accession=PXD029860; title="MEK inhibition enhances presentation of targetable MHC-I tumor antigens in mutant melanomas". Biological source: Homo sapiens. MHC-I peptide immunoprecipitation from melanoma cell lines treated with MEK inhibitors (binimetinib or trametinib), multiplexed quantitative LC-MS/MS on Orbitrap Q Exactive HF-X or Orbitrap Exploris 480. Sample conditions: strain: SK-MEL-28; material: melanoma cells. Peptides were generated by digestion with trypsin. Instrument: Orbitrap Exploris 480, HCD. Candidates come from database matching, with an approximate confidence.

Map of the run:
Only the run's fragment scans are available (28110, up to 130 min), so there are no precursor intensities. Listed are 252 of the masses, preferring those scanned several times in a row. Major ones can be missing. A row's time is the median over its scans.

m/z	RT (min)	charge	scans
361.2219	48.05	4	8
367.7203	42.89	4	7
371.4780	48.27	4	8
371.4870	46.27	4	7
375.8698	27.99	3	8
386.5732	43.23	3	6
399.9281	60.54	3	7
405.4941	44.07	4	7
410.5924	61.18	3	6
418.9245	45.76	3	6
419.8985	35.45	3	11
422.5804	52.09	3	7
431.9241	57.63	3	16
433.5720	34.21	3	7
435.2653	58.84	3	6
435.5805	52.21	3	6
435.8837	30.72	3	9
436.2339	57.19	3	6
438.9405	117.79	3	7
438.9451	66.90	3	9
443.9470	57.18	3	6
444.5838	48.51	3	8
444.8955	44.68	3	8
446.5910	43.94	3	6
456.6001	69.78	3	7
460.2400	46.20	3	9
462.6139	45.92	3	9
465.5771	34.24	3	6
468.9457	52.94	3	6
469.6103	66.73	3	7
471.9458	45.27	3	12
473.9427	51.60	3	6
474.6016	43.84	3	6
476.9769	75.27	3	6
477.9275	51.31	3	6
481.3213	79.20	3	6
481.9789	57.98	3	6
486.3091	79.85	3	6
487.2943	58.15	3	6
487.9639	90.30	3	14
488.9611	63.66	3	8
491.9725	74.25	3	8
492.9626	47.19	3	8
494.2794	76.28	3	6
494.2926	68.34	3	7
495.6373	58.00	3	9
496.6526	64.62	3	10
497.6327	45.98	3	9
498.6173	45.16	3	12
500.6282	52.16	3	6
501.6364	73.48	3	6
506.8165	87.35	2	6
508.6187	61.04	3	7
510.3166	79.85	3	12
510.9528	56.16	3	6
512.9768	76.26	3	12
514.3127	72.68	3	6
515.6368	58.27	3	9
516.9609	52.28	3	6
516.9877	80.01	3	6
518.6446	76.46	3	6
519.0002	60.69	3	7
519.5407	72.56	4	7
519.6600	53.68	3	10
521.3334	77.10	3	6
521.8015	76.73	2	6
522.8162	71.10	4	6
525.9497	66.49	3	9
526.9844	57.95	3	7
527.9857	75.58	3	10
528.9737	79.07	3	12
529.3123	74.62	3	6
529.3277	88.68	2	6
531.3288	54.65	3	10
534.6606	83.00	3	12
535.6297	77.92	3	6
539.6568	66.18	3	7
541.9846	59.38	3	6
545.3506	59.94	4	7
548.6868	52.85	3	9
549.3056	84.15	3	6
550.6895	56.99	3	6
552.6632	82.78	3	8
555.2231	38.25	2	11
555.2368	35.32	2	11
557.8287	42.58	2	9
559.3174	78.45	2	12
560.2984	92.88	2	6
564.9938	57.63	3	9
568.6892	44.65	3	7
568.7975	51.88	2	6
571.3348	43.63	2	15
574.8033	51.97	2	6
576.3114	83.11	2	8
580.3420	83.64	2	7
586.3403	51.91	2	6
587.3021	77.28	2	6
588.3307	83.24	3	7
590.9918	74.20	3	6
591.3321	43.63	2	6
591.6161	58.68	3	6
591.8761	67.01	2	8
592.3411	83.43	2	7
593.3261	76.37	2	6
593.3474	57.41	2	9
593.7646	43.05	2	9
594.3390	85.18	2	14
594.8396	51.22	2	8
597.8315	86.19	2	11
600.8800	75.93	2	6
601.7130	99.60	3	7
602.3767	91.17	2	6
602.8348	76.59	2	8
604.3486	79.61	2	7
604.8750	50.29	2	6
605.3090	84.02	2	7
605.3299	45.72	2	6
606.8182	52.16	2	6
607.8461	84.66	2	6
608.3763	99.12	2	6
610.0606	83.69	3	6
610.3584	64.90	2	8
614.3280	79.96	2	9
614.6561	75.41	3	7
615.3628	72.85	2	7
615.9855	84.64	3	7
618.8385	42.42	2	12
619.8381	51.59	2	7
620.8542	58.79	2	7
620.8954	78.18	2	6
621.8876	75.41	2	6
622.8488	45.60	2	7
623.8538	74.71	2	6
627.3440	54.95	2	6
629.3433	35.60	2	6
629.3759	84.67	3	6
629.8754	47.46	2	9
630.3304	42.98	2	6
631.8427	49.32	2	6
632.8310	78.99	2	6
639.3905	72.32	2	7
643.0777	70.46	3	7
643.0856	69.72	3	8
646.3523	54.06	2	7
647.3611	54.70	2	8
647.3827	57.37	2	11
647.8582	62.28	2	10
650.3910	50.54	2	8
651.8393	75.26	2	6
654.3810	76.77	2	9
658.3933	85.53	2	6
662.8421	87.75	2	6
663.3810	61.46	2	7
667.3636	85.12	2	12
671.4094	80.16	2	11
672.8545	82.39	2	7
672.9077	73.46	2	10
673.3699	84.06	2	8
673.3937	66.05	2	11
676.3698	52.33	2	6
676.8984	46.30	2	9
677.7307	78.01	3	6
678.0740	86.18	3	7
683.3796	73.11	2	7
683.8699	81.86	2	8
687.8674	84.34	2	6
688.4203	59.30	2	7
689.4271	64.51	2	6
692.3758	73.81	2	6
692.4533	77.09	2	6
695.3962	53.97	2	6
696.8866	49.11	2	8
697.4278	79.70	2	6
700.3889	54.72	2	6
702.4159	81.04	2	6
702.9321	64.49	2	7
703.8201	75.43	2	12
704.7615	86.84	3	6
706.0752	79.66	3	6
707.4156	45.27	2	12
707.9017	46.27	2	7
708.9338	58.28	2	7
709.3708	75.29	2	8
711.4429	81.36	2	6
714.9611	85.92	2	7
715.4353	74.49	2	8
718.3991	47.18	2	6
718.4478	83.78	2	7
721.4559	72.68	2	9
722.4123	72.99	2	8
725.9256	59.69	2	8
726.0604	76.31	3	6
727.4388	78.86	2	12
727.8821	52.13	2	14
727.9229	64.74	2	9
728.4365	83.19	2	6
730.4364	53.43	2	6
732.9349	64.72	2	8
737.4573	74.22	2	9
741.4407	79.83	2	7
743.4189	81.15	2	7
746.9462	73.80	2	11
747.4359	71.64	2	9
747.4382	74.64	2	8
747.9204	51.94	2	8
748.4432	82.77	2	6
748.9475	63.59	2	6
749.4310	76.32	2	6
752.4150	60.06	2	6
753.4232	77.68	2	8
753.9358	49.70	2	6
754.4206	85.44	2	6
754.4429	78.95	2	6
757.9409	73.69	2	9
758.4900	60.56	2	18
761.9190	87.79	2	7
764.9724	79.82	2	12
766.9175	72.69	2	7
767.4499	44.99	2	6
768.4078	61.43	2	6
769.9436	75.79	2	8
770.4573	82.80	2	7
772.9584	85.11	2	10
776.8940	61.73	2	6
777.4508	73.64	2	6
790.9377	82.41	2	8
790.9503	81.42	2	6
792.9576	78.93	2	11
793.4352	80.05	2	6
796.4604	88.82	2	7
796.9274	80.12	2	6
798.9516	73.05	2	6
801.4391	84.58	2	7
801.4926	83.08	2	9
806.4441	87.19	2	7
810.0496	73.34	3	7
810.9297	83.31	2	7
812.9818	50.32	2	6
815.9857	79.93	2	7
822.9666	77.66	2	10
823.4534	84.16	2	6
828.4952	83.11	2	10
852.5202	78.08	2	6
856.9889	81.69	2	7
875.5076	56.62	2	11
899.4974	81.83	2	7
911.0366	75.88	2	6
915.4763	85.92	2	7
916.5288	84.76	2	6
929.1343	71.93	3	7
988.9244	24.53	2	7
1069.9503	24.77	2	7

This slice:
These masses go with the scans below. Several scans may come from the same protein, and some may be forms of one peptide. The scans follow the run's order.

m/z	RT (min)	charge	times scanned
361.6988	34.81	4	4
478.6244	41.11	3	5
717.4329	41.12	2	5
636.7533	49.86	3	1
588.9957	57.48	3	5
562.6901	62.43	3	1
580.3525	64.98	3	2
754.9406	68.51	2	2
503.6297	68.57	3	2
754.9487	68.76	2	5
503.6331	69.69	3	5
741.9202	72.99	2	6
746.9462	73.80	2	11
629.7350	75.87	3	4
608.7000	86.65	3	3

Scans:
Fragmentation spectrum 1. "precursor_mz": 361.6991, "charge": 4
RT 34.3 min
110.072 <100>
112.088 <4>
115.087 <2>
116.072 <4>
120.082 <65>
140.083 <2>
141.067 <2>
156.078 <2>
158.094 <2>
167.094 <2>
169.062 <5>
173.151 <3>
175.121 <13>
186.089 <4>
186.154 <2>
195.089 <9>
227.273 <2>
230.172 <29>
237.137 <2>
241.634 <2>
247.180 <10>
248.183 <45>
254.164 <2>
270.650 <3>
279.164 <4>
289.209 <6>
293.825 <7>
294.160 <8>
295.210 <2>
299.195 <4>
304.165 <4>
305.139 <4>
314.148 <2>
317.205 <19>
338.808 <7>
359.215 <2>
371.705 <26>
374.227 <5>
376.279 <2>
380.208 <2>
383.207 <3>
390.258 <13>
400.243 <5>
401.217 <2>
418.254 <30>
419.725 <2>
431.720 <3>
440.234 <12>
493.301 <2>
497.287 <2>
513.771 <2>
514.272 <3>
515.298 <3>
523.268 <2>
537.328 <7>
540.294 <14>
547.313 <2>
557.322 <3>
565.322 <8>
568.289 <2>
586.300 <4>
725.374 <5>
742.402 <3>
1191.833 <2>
Potential peptides:
1) [+229.1629]-STFHGQPRER - 99%
From: MAP/microtubule affinity-regulating kinase 3 (MARK3, P27448)
Peak labels:
110.072 → imm H
112.088 → imm R-NH3
120.082 → imm F
158.094 → y1-NH3
167.094 → int. HG-CO
175.121 → y1
186.089 → int. GQ
195.089 → int. HG
230.172 → cleaved tag
254.164 → int. PR
270.650 → y4-NH3++
279.164 → y4++
289.209 → a1
293.825 → y7+++
294.160 → y7+++ M+1
304.165 → y2
317.205 → b1
371.705 → y6++
380.208 → b5++
383.207 → int. PRE
390.258 → a2
400.243 → b2-H2O
418.254 → b2
431.720 → y7-NH3++
440.234 → y7++
513.771 → y8++
537.328 → a3
540.294 → y4-NH3
547.313 → b3-H2O
557.322 → y4
565.322 → b3
725.374 → y6-NH3
742.402 → y6

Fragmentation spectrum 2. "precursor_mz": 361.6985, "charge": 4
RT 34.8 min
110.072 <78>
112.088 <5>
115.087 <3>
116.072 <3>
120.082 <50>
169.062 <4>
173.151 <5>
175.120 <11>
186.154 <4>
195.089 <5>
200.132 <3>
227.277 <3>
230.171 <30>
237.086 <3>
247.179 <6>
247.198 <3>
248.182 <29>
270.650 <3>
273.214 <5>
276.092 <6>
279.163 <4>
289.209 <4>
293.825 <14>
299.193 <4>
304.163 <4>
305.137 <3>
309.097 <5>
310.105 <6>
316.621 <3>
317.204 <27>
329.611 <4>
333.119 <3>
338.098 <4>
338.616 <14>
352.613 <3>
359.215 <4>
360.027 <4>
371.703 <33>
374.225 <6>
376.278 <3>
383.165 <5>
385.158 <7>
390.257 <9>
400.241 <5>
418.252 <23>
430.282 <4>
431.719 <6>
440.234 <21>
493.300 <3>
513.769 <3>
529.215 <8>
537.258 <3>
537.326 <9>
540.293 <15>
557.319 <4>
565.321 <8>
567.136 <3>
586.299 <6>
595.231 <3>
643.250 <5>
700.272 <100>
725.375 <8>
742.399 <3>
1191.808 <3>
Same precursor as scan 1. The peaks in common include scan 1's y2, y4, y4++, y6, y6++, y7++, y7+++ and y8++.
Potential peptides:
1) [+229.1629]-STFHGQPRER - 99%
From: MAP/microtubule affinity-regulating kinase 3 (MARK3, P27448)
Peak labels:
110.072 → imm H
112.088 → imm R-NH3
120.082 → imm F
175.120 → y1
195.089 → int. HG
230.171 → cleaved tag
270.650 → y4-NH3++
279.163 → y4++
289.209 → a1
293.825 → y7+++
304.163 → y2
317.204 → b1
371.703 → y6++
390.257 → a2
400.241 → b2-H2O
418.252 → b2
431.719 → y7-NH3++
440.234 → y7++
513.769 → y8++
537.326 → a3
540.293 → y4-NH3
557.319 → y4
565.321 → b3
725.375 → y6-NH3
742.399 → y6

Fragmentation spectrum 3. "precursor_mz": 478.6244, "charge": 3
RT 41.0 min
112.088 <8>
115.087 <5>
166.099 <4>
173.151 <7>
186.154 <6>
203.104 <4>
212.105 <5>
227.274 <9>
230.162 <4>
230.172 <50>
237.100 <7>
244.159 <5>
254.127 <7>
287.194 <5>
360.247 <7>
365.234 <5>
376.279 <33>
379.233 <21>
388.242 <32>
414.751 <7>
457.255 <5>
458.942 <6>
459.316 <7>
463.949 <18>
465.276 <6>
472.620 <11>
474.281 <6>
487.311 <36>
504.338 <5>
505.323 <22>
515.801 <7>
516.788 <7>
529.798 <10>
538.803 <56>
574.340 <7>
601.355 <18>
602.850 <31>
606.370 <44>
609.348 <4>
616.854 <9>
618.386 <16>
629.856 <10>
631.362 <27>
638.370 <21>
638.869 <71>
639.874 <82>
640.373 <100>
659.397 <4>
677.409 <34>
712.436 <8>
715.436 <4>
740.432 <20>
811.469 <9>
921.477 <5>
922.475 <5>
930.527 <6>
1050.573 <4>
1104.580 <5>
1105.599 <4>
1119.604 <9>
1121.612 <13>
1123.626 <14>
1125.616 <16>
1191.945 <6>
Potential peptides:
1) [+229.1629]-GTVNRATEK[+229.1629] - 99%
From: Securin (PTTG1, O95997) (or a close relative)
Peak labels:
112.088 → imm R-NH3
230.172 → cleaved tag
244.159 → y2-H2O++
287.194 → b1
360.247 → a2
376.279 → y1
379.233 → b5++
388.242 → b2
414.751 → b6++
459.316 → a3
465.276 → b7++
472.620 → precursor-H2O+++
474.281 → y6++
487.311 → b3
505.323 → y2
529.798 → b8++
574.340 → y8++
601.355 → b4
606.370 → y3
659.397 → y4-H2O
677.409 → y4
740.432 → b5-NH3
811.469 → b6-NH3
930.527 → y6-NH3

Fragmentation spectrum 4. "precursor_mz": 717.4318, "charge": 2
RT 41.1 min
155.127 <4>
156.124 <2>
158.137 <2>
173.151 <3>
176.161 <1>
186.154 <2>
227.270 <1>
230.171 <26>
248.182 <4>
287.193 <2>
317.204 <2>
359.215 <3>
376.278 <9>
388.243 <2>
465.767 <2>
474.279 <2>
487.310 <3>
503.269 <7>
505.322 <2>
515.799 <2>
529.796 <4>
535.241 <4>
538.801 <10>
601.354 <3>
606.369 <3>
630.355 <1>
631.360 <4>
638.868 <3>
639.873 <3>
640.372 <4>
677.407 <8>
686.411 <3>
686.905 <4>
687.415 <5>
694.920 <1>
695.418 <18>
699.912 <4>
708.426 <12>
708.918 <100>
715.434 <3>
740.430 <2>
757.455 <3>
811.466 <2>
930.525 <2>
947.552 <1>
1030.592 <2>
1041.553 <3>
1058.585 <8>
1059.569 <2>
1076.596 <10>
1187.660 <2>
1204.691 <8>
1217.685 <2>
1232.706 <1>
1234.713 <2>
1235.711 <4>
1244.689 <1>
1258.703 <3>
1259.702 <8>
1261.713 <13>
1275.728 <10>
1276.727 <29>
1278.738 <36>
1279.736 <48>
Same neutral mass as scan 3, at another charge and at about the same time. Recurring here: scan 3's b3, b4, b8++, y1, y2, y3, y4 and y6++.
Potential peptides:
1) [+229.1629]-GTVNRATEK[+229.1629] - 99%
From: Securin (PTTG1, O95997) (or a close relative)
Peak labels:
230.171 → cleaved tag
287.193 → b1
376.278 → y1
388.243 → b2
465.767 → y6-NH3++
474.279 → y6++
487.310 → b3
505.322 → y2
529.796 → b8++
601.354 → b4
606.369 → y3
677.407 → y4
708.426 → precursor-H2O++
708.918 → precursor-NH3++
740.430 → b5-NH3
757.455 → b5
811.466 → b6-NH3
930.525 → y6-NH3
947.552 → y6
1030.592 → a8
1041.553 → b8-NH3
1058.585 → b8

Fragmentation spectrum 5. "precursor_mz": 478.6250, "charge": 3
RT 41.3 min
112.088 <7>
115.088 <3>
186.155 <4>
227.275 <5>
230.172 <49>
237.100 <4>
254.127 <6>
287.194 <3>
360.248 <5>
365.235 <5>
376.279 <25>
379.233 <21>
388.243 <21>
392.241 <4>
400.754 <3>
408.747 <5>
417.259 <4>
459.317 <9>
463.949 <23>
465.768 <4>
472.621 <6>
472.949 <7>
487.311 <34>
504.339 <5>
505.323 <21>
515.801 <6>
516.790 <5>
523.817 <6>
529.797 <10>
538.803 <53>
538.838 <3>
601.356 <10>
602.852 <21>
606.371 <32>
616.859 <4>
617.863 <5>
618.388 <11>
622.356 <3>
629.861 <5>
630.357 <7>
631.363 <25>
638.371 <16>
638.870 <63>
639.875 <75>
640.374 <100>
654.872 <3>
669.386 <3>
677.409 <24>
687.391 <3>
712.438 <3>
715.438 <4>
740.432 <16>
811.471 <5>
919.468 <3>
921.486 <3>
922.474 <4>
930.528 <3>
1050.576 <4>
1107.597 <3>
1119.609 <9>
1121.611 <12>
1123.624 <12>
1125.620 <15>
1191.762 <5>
The same precursor as scan 3 and at about the same time. The peaks in common include that scan's b3, b4, b5++, b8++, y1, y2, y3 and y4.
Potential peptides:
1) [+229.1629]-GTVNRATEK[+229.1629] - 99%
From: Securin (PTTG1, O95997) (or a close relative)
Peak labels:
112.088 → imm R-NH3
230.172 → cleaved tag
287.194 → b1
360.248 → a2
376.279 → y1
379.233 → b5++
388.243 → b2
408.747 → y5-NH3++
417.259 → y5++
459.317 → a3
465.768 → y6-NH3++
472.621 → precursor-H2O+++
472.949 → precursor-NH3+++
487.311 → b3
505.323 → y2
523.817 → y7++
529.797 → b8++
601.356 → b4
606.371 → y3
677.409 → y4
740.432 → b5-NH3
811.471 → b6-NH3
930.528 → y6-NH3

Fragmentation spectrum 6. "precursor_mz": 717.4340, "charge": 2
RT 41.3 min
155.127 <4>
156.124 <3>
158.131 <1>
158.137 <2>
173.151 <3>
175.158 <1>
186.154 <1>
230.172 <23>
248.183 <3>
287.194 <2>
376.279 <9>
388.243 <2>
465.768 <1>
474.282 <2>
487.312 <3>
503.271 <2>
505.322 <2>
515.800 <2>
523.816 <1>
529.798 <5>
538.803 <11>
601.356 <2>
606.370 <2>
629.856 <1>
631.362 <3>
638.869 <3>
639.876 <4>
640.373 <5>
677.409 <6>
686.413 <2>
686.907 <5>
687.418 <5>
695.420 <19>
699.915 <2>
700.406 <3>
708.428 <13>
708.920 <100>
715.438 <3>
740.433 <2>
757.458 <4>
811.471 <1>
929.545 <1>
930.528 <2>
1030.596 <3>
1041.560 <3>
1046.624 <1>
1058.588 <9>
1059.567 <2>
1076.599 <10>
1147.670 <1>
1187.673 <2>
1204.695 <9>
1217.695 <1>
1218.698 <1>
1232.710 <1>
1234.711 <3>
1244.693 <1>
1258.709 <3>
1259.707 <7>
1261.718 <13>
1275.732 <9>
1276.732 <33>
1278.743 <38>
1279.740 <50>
The same neutral mass as scan 5, at another charge and at about the same time. Shared peaks include scan 5's b3, b4, b8++, y1, y2, y3, y4 and y7++.
Potential peptides:
1) [+229.1629]-GTVNRATEK[+229.1629] - 99%
From: Securin (PTTG1, O95997) (or a close relative)
Peak labels:
230.172 → cleaved tag
287.194 → b1
376.279 → y1
388.243 → b2
465.768 → y6-NH3++
474.282 → y6++
487.312 → b3
505.322 → y2
523.816 → y7++
529.798 → b8++
601.356 → b4
606.370 → y3
677.409 → y4
708.428 → precursor-H2O++
708.920 → precursor-NH3++
740.433 → b5-NH3
757.458 → b5
811.471 → b6-NH3
929.545 → b7
930.528 → y6-NH3
1030.596 → a8
1041.560 → b8-NH3
1046.624 → y7
1058.588 → b8
1147.670 → y8

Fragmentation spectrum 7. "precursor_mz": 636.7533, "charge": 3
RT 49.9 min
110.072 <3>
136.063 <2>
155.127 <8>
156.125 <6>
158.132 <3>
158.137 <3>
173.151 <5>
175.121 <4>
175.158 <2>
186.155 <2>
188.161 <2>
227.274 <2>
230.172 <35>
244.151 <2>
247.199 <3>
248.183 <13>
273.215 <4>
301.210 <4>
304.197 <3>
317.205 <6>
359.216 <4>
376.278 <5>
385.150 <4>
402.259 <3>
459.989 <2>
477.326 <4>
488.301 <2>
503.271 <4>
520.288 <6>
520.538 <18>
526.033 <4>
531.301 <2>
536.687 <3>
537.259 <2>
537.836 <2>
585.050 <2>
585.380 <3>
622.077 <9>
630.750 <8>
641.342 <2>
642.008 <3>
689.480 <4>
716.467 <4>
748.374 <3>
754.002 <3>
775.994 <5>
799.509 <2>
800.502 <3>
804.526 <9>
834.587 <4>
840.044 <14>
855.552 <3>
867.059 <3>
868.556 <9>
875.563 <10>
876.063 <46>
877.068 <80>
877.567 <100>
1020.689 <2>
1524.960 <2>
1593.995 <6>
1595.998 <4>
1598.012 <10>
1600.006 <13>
Potential peptides:
1) [+229.1629]-ATEK[+229.1629]SVK[+229.1629]TK[+229.1629] - 90%
From: Securin (PTTG1, O95997)
Peak labels:
230.172 → cleaved tag
273.215 → a1
301.210 → b1
376.278 → y1
402.259 → b2
459.989 → y6+++
477.326 → y2
488.301 → b5++
531.301 → b3
536.687 → y8+++
537.836 → b6++
630.750 → precursor-H2O+++
689.480 → y6++
716.467 → b7++
754.002 → y7++
804.526 → y8++
834.587 → y3
1020.689 → y5

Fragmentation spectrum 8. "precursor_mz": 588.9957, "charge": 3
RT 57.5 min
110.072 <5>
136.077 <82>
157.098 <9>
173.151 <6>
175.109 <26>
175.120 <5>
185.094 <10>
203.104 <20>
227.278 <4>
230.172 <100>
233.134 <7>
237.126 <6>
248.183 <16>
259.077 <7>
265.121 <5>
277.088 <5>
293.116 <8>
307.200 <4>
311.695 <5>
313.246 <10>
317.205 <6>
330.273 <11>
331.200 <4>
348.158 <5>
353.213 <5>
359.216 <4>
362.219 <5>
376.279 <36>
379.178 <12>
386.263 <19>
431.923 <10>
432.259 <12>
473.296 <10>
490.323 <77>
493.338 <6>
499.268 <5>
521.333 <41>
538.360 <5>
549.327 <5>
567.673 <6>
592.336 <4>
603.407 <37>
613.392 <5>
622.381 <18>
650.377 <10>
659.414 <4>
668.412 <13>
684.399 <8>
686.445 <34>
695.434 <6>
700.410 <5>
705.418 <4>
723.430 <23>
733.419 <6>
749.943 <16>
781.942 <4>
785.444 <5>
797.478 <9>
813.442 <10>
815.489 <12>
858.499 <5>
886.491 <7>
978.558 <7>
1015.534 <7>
Potential peptides:
1) TTYK[+229.1629]YEM[+15.9949]INK[+229.1629] - 99%
From: Eukaryotic translation initiation factor 3 subunit L (EIF3L, Q9Y262)
Peak labels:
136.077 → imm Y
175.109 → a2
185.094 → b2-H2O
203.104 → b2
230.172 → cleaved tag
237.126 → int. TY-CO
259.077 → int. EM[+15.9949]-H2O
265.121 → int. TY
277.088 → int. EM[+15.9949]
293.116 → int. YE
348.158 → b3-H2O
353.213 → b4-H2O++
362.219 → b4++
376.279 → y1
473.296 → y2-NH3
490.323 → y2
493.338 → int. YK[+229.1629]-CO
499.268 → b6-H2O++
521.333 → int. YK[+229.1629]
603.407 → y3
622.381 → int. TYK[+229.1629]
650.377 → int. K[+229.1629]YE
668.412 → y7-CH4SO++
684.399 → int. YK[+229.1629]Y
686.445 → y4-CH4SO
695.434 → a4
700.410 → y7++
705.418 → b4-H2O
723.430 → b4
733.419 → y4-NH3
749.943 → y8-CH4SO++
781.942 → y8++
785.444 → int. TYK[+229.1629]Y
813.442 → int. YK[+229.1629]YE
815.489 → y5-CH4SO
858.499 → a5
886.491 → b5
978.558 → y6-CH4SO
1015.534 → b6

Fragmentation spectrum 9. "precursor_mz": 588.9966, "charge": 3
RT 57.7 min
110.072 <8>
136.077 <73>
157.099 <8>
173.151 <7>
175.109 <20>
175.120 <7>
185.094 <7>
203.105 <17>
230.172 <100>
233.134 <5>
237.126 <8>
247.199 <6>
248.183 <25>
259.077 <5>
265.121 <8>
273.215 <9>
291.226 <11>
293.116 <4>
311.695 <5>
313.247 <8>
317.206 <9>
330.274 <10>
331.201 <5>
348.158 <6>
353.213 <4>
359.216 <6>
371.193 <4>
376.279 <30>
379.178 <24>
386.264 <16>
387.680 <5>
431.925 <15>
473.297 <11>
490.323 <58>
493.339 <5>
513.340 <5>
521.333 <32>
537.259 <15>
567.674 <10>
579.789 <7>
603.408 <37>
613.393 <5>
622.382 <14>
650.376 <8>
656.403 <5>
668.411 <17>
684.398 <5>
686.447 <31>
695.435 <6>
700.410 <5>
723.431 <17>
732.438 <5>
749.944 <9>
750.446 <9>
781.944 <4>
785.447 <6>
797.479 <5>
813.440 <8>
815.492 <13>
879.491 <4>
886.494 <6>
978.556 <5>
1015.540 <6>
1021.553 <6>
Same precursor as scan 8 and at about the same time. Shared peaks include that scan's b4, b5, b6, y1, y2, y3, y7++ and y8++.
Potential peptides:
1) TTYK[+229.1629]YEM[+15.9949]INK[+229.1629] - 99%
From: Eukaryotic translation initiation factor 3 subunit L (EIF3L, Q9Y262)
Peak labels:
136.077 → imm Y
175.109 → a2
185.094 → b2-H2O
203.105 → b2
230.172 → cleaved tag
348.158 → b3-H2O
353.213 → b4-H2O++
376.279 → y1
473.297 → y2-NH3
490.323 → y2
603.408 → y3
622.382 → int. TYK[+229.1629]
650.376 → int. K[+229.1629]YE
668.411 → y7-CH4SO++
684.398 → int. YK[+229.1629]Y
686.447 → y4-CH4SO
695.435 → a4
700.410 → y7++
723.431 → b4
732.438 → y4-H2O
749.944 → y8-CH4SO++
750.446 → y4
781.944 → y8++
785.447 → int. TYK[+229.1629]Y
813.440 → int. YK[+229.1629]YE
815.492 → y5-CH4SO
879.491 → y5
886.494 → b5
978.556 → y6-CH4SO
1015.540 → b6

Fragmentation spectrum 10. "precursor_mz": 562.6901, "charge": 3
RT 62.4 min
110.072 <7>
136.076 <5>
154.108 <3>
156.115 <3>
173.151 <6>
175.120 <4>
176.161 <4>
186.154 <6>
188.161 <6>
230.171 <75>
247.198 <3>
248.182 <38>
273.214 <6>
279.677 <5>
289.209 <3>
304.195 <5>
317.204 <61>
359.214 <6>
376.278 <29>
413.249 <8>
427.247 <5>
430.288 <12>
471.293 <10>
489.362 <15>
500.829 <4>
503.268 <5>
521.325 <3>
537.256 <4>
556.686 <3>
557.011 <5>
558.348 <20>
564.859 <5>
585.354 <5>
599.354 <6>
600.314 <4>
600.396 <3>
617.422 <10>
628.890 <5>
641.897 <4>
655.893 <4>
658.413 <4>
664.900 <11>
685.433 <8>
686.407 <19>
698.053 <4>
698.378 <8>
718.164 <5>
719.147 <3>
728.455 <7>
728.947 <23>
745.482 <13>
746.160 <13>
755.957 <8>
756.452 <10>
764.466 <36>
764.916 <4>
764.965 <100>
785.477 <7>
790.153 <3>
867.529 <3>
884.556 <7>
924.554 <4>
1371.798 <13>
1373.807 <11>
Potential peptides:
1) [+229.1629]-SLQQVRQQLK[+229.1629] - 99%
From: Signal transducer and activator of transcription 1-alpha/beta (STAT1, P42224)
Peak labels:
230.171 → cleaved tag
289.209 → a1
317.204 → b1
376.278 → y1
430.288 → b2
471.293 → b6++
489.362 → y2
500.829 → y6++
556.686 → precursor-H2O+++
557.011 → precursor-NH3+++
558.348 → b3
564.859 → y7++
599.354 → b8++
600.396 → y3-NH3
617.422 → y3
628.890 → y8++
655.893 → b9++
658.413 → a4
685.433 → y9++
686.407 → b4
728.455 → y4-NH3
745.482 → y4
785.477 → b5
884.556 → y5-NH3
924.554 → b6-NH3

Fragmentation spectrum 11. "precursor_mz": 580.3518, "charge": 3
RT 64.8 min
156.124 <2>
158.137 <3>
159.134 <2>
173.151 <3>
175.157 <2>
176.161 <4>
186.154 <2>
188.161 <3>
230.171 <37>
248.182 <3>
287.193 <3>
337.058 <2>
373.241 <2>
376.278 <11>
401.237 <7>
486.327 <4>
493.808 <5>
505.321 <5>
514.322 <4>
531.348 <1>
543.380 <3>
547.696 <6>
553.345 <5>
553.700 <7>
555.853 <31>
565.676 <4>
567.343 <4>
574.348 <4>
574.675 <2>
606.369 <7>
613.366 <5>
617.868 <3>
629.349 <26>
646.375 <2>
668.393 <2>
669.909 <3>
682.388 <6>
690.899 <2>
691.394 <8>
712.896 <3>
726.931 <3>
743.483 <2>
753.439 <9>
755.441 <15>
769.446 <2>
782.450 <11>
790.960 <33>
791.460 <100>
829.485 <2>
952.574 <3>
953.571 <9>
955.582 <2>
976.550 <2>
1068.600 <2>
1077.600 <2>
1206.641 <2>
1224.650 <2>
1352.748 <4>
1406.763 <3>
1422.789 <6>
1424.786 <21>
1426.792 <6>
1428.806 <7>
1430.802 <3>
Potential peptides:
1) [+229.1629]-GNIDK[+229.1629]FTEK[+229.1629] - 99%
From: H(+)/Cl(-) exchange transporter 7 (CLCN7, P51798)
Peak labels:
230.171 → cleaved tag
287.193 → b1
373.241 → a2
376.278 → y1
401.237 → b2
486.327 → a3
493.808 → b5++
505.321 → y2
514.322 → b3
555.853 → y5++
567.343 → b6++
574.348 → precursor-H2O+++
574.675 → precursor-NH3+++
606.369 → y3
613.366 → y6++
617.868 → b7++
629.349 → b4
669.909 → y7++
682.388 → b8++
726.931 → y8++
753.439 → y4

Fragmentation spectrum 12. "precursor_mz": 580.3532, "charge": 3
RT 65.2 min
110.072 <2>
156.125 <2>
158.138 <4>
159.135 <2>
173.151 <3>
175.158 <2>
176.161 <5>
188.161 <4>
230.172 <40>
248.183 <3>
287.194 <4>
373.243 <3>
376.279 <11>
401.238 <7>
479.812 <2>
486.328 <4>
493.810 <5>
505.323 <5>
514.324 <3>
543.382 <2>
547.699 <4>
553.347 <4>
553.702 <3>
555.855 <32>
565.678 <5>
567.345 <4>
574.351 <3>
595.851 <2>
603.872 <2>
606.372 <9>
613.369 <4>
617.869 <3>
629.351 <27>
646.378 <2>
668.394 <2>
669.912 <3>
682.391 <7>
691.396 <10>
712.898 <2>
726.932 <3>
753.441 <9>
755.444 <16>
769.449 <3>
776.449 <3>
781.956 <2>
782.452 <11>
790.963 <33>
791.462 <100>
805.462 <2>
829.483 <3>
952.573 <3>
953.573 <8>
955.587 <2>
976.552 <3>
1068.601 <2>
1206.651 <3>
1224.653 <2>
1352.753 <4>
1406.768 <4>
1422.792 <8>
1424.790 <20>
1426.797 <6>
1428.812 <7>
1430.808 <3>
Same precursor as scan 11 and at about the same time. Recurring here: that scan's y1, y2, y3, y4, y5++, y6++, y7++ and y8++.
Potential peptides:
1) [+229.1629]-GNIDK[+229.1629]FTEK[+229.1629] - 99%
From: H(+)/Cl(-) exchange transporter 7 (CLCN7, P51798)
Peak labels:
230.172 → cleaved tag
287.194 → b1
373.243 → a2
376.279 → y1
401.238 → b2
486.328 → a3
493.810 → b5++
505.323 → y2
514.324 → b3
555.855 → y5++
567.345 → b6++
574.351 → precursor-H2O+++
606.372 → y3
613.369 → y6++
617.869 → b7++
629.351 → b4
669.912 → y7++
682.391 → b8++
726.932 → y8++
753.441 → y4

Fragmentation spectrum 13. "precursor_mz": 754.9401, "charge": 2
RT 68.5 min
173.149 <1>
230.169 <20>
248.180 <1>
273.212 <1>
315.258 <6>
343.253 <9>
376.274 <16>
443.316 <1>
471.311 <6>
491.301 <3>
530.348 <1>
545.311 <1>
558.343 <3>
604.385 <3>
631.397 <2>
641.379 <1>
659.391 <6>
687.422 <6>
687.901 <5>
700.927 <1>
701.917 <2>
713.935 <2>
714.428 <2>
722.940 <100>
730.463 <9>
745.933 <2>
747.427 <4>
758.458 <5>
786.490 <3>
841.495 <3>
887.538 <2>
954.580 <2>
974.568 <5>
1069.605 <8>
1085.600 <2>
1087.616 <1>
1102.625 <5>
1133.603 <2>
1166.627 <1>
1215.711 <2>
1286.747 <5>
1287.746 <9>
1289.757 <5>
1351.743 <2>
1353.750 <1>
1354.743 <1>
Potential peptides:
1) [+229.1629]-IQSTVM[+15.9949]LDK[+229.1629] - 99%
From: Signal transducer and activator of transcription 1-alpha/beta (STAT1, P42224)
Peak labels:
230.169 → cleaved tag
315.258 → a1
343.253 → b1
376.274 → y1
443.316 → a2
471.311 → b2
491.301 → y2
530.348 → a3
558.343 → b3
604.385 → y3
631.397 → a4
641.379 → b4-H2O
659.391 → b4
687.422 → y4-CH4SO
722.940 → precursor-CH4SO++
730.463 → a5
745.933 → precursor-H2O++
758.458 → b5
786.490 → y5-CH4SO
841.495 → b6-CH4SO
887.538 → y6-CH4SO
954.580 → b7-CH4SO
974.568 → y7-CH4SO
1069.605 → b8-CH4SO
1102.625 → y8-CH4SO
1133.603 → b8
1166.627 → y8

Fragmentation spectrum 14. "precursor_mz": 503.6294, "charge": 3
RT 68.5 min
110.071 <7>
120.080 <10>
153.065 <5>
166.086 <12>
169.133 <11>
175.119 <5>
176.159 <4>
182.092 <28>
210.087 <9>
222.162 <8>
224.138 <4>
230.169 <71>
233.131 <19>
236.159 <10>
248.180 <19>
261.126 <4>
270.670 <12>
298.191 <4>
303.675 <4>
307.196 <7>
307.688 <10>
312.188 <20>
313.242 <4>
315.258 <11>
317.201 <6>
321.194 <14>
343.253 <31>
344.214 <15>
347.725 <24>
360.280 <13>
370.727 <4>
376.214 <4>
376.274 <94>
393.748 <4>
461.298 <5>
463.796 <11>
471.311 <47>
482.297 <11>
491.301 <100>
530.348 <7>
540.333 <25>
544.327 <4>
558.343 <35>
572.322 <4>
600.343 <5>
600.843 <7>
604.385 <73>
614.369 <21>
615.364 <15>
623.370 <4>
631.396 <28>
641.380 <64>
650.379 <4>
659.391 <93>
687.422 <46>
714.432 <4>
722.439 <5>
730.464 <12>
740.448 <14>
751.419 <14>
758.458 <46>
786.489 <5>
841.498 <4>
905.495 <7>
The same neutral mass as scan 13, in a different charge state and at about the same time. Recurring here: that scan's b1, b2, b3, b4, b5, y1, y2 and y3.
Potential peptides:
1) [+229.1629]-IQSTVM[+15.9949]LDK[+229.1629] - 99%
From: Signal transducer and activator of transcription 1-alpha/beta (STAT1, P42224)
Peak labels:
230.169 → cleaved tag
233.131 → int. M[+15.9949]L-CO
261.126 → int. M[+15.9949]L
315.258 → a1
343.253 → b1
344.214 → y4-CH4SO++
376.214 → y4++
376.274 → y1
471.311 → b2
482.297 → precursor-CH4SO+++
491.301 → y2
530.348 → a3
540.333 → b3-H2O
558.343 → b3
604.385 → y3
631.396 → a4
641.380 → b4-H2O
659.391 → b4
687.422 → y4-CH4SO
730.464 → a5
740.448 → b5-H2O
751.419 → y4
758.458 → b5
786.489 → y5-CH4SO
841.498 → b6-CH4SO
905.495 → b6

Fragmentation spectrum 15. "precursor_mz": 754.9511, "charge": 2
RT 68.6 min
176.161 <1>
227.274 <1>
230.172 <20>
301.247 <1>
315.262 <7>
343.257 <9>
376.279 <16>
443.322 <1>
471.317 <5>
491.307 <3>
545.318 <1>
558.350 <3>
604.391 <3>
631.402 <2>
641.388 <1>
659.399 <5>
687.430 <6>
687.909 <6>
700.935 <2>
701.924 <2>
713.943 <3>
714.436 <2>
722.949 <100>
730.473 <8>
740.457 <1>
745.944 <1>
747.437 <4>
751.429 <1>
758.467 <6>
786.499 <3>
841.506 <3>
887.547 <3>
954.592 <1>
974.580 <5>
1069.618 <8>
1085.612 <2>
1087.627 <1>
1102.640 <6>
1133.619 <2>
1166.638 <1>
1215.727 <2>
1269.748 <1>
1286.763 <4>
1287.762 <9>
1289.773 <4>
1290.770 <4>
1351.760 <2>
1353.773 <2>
The same neutral mass as scan 14, in a different charge state and at about the same time. Recurring here: that scan's b2, b3, b4, b5, y1, y2, y3 and y4.
Potential peptides:
1) [+229.1629]-IQSTVM[+15.9949]LDK[+229.1629] - 99%
From: Signal transducer and activator of transcription 1-alpha/beta (STAT1, P42224)
Peak labels:
230.172 → cleaved tag
315.262 → a1
343.257 → b1
376.279 → y1
443.322 → a2
471.317 → b2
491.307 → y2
558.350 → b3
604.391 → y3
631.402 → a4
641.388 → b4-H2O
659.399 → b4
687.430 → y4-CH4SO
722.949 → precursor-CH4SO++
730.473 → a5
740.457 → b5-H2O
745.944 → precursor-H2O++
751.429 → y4
758.467 → b5
786.499 → y5-CH4SO
841.506 → b6-CH4SO
887.547 → y6-CH4SO
954.592 → b7-CH4SO
974.580 → y7-CH4SO
1069.618 → b8-CH4SO
1102.640 → y8-CH4SO
1133.619 → b8
1166.638 → y8

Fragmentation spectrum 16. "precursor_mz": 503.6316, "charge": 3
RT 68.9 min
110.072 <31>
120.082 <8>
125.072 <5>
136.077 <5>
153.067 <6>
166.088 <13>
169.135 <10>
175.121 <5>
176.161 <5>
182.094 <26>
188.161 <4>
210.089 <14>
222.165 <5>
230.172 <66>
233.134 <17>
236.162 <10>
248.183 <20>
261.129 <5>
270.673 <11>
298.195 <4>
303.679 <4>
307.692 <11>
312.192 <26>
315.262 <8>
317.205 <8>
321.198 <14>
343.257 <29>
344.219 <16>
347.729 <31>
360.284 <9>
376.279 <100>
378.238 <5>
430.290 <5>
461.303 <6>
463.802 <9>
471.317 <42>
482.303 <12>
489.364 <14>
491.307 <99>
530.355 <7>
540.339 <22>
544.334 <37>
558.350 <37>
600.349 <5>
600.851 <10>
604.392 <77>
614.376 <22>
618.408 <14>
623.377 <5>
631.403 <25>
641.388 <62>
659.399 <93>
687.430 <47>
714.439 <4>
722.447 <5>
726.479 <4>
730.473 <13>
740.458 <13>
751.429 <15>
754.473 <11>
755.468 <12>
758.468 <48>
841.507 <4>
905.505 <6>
Same precursor as scan 14 and at about the same time. Shared peaks include that scan's b3, b4, b5, b6, y1, y2, y3 and y4.
Potential peptides:
1) [+229.1629]-IQSTVM[+15.9949]LDK[+229.1629] - 99%
From: Signal transducer and activator of transcription 1-alpha/beta (STAT1, P42224)
Peak labels:
230.172 → cleaved tag
233.134 → int. M[+15.9949]L-CO
261.129 → int. M[+15.9949]L
315.262 → a1
343.257 → b1
376.279 → y1
471.317 → b2
482.303 → precursor-CH4SO+++
491.307 → y2
530.355 → a3
540.339 → b3-H2O
558.350 → b3
604.392 → y3
631.403 → a4
641.388 → b4-H2O
659.399 → b4
687.430 → y4-CH4SO
730.473 → a5
740.458 → b5-H2O
751.429 → y4
758.468 → b5
841.507 → b6-CH4SO
905.505 → b6

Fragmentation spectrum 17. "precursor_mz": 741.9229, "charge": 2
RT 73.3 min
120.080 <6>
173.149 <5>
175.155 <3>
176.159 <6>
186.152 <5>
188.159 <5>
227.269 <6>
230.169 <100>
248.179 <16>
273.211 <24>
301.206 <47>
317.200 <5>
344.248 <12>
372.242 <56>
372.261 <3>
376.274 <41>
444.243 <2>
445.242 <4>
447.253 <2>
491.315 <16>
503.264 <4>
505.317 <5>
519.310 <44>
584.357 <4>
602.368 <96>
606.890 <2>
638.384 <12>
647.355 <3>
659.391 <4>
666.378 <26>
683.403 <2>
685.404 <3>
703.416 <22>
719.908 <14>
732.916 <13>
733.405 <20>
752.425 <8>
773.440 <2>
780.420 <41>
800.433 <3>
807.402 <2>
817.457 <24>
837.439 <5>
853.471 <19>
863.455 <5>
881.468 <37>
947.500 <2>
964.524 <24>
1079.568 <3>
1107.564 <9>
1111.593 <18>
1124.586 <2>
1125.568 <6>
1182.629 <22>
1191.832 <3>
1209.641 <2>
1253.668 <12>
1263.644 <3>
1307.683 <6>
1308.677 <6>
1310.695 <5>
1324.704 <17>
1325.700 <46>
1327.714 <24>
Potential peptides:
1) [+229.1629]-AAFFNTPEK[+229.1629] - 99%
From: H(+)/Cl(-) exchange transporter 7 (CLCN7, P51798)
Peak labels:
120.080 → imm F
230.169 → cleaved tag
273.211 → a1
301.206 → b1
344.248 → a2
372.242 → b2
376.274 → y1
491.315 → a3
505.317 → y2
519.310 → b3
584.357 → y3-H2O
602.368 → y3
638.384 → a4
666.378 → b4
685.404 → y4-H2O
703.416 → y4
732.916 → precursor-H2O++
733.405 → precursor-NH3++
752.425 → a5
780.420 → b5
800.433 → y5-NH3
817.457 → y5
853.471 → a6
863.455 → b6-H2O
881.468 → b6
947.500 → y6-NH3
964.524 → y6
1079.568 → a8
1107.564 → b8
1111.593 → y7
1182.629 → y8

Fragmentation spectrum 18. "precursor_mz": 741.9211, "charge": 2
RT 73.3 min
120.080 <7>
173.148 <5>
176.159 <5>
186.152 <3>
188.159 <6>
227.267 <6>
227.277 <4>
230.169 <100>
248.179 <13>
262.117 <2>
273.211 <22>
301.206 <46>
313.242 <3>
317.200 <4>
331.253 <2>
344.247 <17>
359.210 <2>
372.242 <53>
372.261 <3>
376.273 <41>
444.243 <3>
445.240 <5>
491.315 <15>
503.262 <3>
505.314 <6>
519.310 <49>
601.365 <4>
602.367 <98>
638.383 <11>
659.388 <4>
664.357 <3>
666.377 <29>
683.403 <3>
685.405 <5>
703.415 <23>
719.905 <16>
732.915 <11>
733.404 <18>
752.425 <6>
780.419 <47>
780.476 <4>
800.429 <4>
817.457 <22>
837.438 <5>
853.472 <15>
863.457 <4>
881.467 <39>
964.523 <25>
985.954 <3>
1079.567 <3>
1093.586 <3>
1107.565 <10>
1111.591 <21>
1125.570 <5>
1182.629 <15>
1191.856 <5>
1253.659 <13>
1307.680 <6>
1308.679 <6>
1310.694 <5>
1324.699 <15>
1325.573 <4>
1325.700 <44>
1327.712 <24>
Same precursor as scan 17 and at about the same time. Recurring here: scan 17's y1, y2, y3, y4, y5, y6, y7 and y8.
Potential peptides:
1) [+229.1629]-AAFFNTPEK[+229.1629] - 99%
From: H(+)/Cl(-) exchange transporter 7 (CLCN7, P51798)
Peak labels:
120.080 → imm F
230.169 → cleaved tag
262.117 → int. FN
273.211 → a1
301.206 → b1
344.247 → a2
372.242 → b2
376.273 → y1
491.315 → a3
505.314 → y2
519.310 → b3
602.367 → y3
638.383 → a4
666.377 → b4
685.405 → y4-H2O
703.415 → y4
732.915 → precursor-H2O++
733.404 → precursor-NH3++
752.425 → a5
780.419 → b5
800.429 → y5-NH3
817.457 → y5
853.472 → a6
863.457 → b6-H2O
881.467 → b6
964.523 → y6
1079.567 → a8
1093.586 → y7-H2O
1107.565 → b8
1111.591 → y7
1182.629 → y8

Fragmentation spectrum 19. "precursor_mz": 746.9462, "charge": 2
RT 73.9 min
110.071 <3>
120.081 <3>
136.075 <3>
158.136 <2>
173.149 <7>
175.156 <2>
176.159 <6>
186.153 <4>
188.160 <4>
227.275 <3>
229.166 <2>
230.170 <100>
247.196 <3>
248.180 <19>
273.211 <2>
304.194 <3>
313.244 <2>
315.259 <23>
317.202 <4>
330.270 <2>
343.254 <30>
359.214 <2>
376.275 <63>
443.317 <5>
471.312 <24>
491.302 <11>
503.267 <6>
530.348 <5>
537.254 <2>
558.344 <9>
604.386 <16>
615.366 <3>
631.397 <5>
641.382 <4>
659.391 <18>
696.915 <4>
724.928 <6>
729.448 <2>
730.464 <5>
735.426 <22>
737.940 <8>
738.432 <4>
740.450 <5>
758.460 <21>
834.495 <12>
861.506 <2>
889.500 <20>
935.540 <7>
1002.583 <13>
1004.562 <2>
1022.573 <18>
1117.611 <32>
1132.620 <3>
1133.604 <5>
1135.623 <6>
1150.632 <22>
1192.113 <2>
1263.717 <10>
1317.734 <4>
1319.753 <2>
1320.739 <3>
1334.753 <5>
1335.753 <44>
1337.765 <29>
Relative to scan 13, this peptide measures about 15.99 Da lighter. Shared peaks include that scan's b1, b2, b3, b4, b5, y1, y2 and y3. Shifted by that mass: scan 13's b8 to 1117.611, y8 to 1150.632.
Potential peptides:
1) [+229.1629]-IQSTVMLDK[+229.1629] - 99%
From: Signal transducer and activator of transcription 1-alpha/beta (STAT1, P42224)
Peak labels:
230.170 → cleaved tag
315.259 → a1
343.254 → b1
359.214 → y4-H2O++
376.275 → y1
443.317 → a2
471.312 → b2
491.302 → y2
530.348 → a3
558.344 → b3
604.386 → y3
631.397 → a4
641.382 → b4-H2O
659.391 → b4
730.464 → a5
735.426 → y4
737.940 → precursor-H2O++
738.432 → precursor-NH3++
740.450 → b5-H2O
758.460 → b5
834.495 → y5
861.506 → a6
889.500 → b6
935.540 → y6
1002.583 → b7
1004.562 → y7-H2O
1022.573 → y7
1117.611 → b8
1132.620 → y8-H2O
1133.604 → y8-NH3
1150.632 → y8

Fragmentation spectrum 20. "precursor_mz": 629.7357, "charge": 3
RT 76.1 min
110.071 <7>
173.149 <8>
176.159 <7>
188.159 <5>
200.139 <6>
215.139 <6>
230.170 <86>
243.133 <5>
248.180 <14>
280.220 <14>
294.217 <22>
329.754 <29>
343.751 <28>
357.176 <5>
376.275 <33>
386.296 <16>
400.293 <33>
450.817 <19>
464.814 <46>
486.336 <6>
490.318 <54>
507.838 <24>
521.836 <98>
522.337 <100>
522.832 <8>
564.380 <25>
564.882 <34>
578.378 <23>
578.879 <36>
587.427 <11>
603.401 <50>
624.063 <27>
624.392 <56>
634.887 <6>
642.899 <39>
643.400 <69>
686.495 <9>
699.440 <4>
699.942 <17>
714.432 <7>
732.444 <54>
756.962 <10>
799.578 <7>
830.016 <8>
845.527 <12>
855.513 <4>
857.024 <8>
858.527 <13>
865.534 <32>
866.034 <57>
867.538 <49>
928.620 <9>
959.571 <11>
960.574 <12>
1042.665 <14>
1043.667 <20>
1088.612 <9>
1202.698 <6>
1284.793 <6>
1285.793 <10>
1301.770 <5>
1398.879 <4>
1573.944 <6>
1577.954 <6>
Potential peptides:
1) [+229.1629]-K[+229.1629]VLENIELNK[+229.1629] - 99%
From: Eukaryotic translation initiation factor 3 subunit L (EIF3L, Q9Y262)
Peak labels:
215.139 → int. LE-CO
230.170 → cleaved tag
243.133 → int. LE
294.217 → b1++
343.751 → b2++
357.176 → int. LEN
376.275 → y1
400.293 → b3++
464.814 → b4++
490.318 → y2
521.836 → b5++
522.337 → b5++ M+1
578.378 → b6++
587.427 → b1
603.401 → y3
624.063 → precursor-NH3+++
642.899 → b7++
686.495 → b2
699.440 → b8++
714.432 → y4-H2O
732.444 → y4
799.578 → b3
845.527 → y5
928.620 → b4
959.571 → y6
960.574 → y6 M+1
1042.665 → b5
1088.612 → y7
1284.793 → b7
1285.793 → b7 M+1

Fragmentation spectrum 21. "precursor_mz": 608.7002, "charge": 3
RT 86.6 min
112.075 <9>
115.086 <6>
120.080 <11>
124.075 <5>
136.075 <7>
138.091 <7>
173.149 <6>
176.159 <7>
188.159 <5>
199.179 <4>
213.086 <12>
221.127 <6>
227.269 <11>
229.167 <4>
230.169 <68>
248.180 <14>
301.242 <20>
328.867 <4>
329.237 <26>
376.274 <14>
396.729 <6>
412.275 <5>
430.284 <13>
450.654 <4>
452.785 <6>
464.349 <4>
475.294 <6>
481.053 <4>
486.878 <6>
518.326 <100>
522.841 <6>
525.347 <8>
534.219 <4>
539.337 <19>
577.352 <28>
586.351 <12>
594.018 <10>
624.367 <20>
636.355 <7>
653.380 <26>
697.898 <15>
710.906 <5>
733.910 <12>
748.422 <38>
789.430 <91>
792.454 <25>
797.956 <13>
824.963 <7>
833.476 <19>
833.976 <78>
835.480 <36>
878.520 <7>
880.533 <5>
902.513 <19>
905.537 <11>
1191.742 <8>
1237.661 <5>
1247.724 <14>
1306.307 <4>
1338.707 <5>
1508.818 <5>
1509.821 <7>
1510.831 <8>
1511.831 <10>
Potential peptides:
1) [+229.1629]-VTFPDIIRNYK[+229.1629] - 99%
From: Signal transducer and activator of transcription 1-alpha/beta (STAT1, P42224)
Peak labels:
120.080 → imm F
136.075 → imm Y
213.086 → int. PD
230.169 → cleaved tag
301.242 → a1
329.237 → b1
376.274 → y1
396.729 → y4-NH3++
412.275 → b2-H2O
430.284 → b2
518.326 → y6++
539.337 → y2
577.352 → b3
586.351 → b8++
624.367 → y8++
636.355 → y3-NH3
653.380 → y3
697.898 → y9++
748.422 → y10++
789.430 → b5
792.454 → y4-NH3
902.513 → b6
905.537 → y5-NH3
1247.724 → y8

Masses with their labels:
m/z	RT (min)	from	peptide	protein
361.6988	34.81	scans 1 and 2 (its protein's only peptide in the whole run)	[+229.1629]-STFHGQPRER	MARK3 (rests on one peptide)
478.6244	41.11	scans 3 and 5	[+229.1629]-GTVNRATEK[+229.1629]	PTTG1 (or a close relative)
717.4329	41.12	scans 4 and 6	[+229.1629]-GTVNRATEK[+229.1629]	PTTG1 (or a close relative)
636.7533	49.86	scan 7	[+229.1629]-ATEK[+229.1629]SVK[+229.1629]TK[+229.1629]	PTTG1
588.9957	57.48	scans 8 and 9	TTYK[+229.1629]YEM[+15.9949]INK[+229.1629]	EIF3L
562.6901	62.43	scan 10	[+229.1629]-SLQQVRQQLK[+229.1629]	STAT1
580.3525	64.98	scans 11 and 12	[+229.1629]-GNIDK[+229.1629]FTEK[+229.1629]	CLCN7
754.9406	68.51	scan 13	[+229.1629]-IQSTVM[+15.9949]LDK[+229.1629]	STAT1
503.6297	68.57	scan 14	[+229.1629]-IQSTVM[+15.9949]LDK[+229.1629]	STAT1
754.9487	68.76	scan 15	[+229.1629]-IQSTVM[+15.9949]LDK[+229.1629]	STAT1
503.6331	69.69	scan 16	[+229.1629]-IQSTVM[+15.9949]LDK[+229.1629]	STAT1
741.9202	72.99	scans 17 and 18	[+229.1629]-AAFFNTPEK[+229.1629]	CLCN7
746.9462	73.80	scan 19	[+229.1629]-IQSTVMLDK[+229.1629]	STAT1
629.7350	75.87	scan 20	[+229.1629]-K[+229.1629]VLENIELNK[+229.1629]	EIF3L
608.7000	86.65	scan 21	[+229.1629]-VTFPDIIRNYK[+229.1629]	STAT1

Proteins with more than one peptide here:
- Scans 3, 4, 5, 6 and 7: 2 peptides of Securin (PTTG1, O95997). These scans cover residues 65-78 of its 202 residues. 1 of the peptides could also come from a close relative.
- Scans 8, 9 and 20: 2 peptides of Eukaryotic translation initiation factor 3 subunit L (EIF3L, Q9Y262). These scans cover residues 292-301 and 353-362 of its 564 residues.
- Scans 10, 13, 14, 15, 16, 19 and 21: 3 peptides of Signal transducer and activator of transcription 1-alpha/beta (STAT1, P42224). These scans cover residues 130-138, 269-278 and 642-652 of its 750 residues.
- Scans 11, 12, 17 and 18: 2 peptides of H(+)/Cl(-) exchange transporter 7 (CLCN7, P51798). These scans cover residues 161-169 and 464-472 of its 805 residues.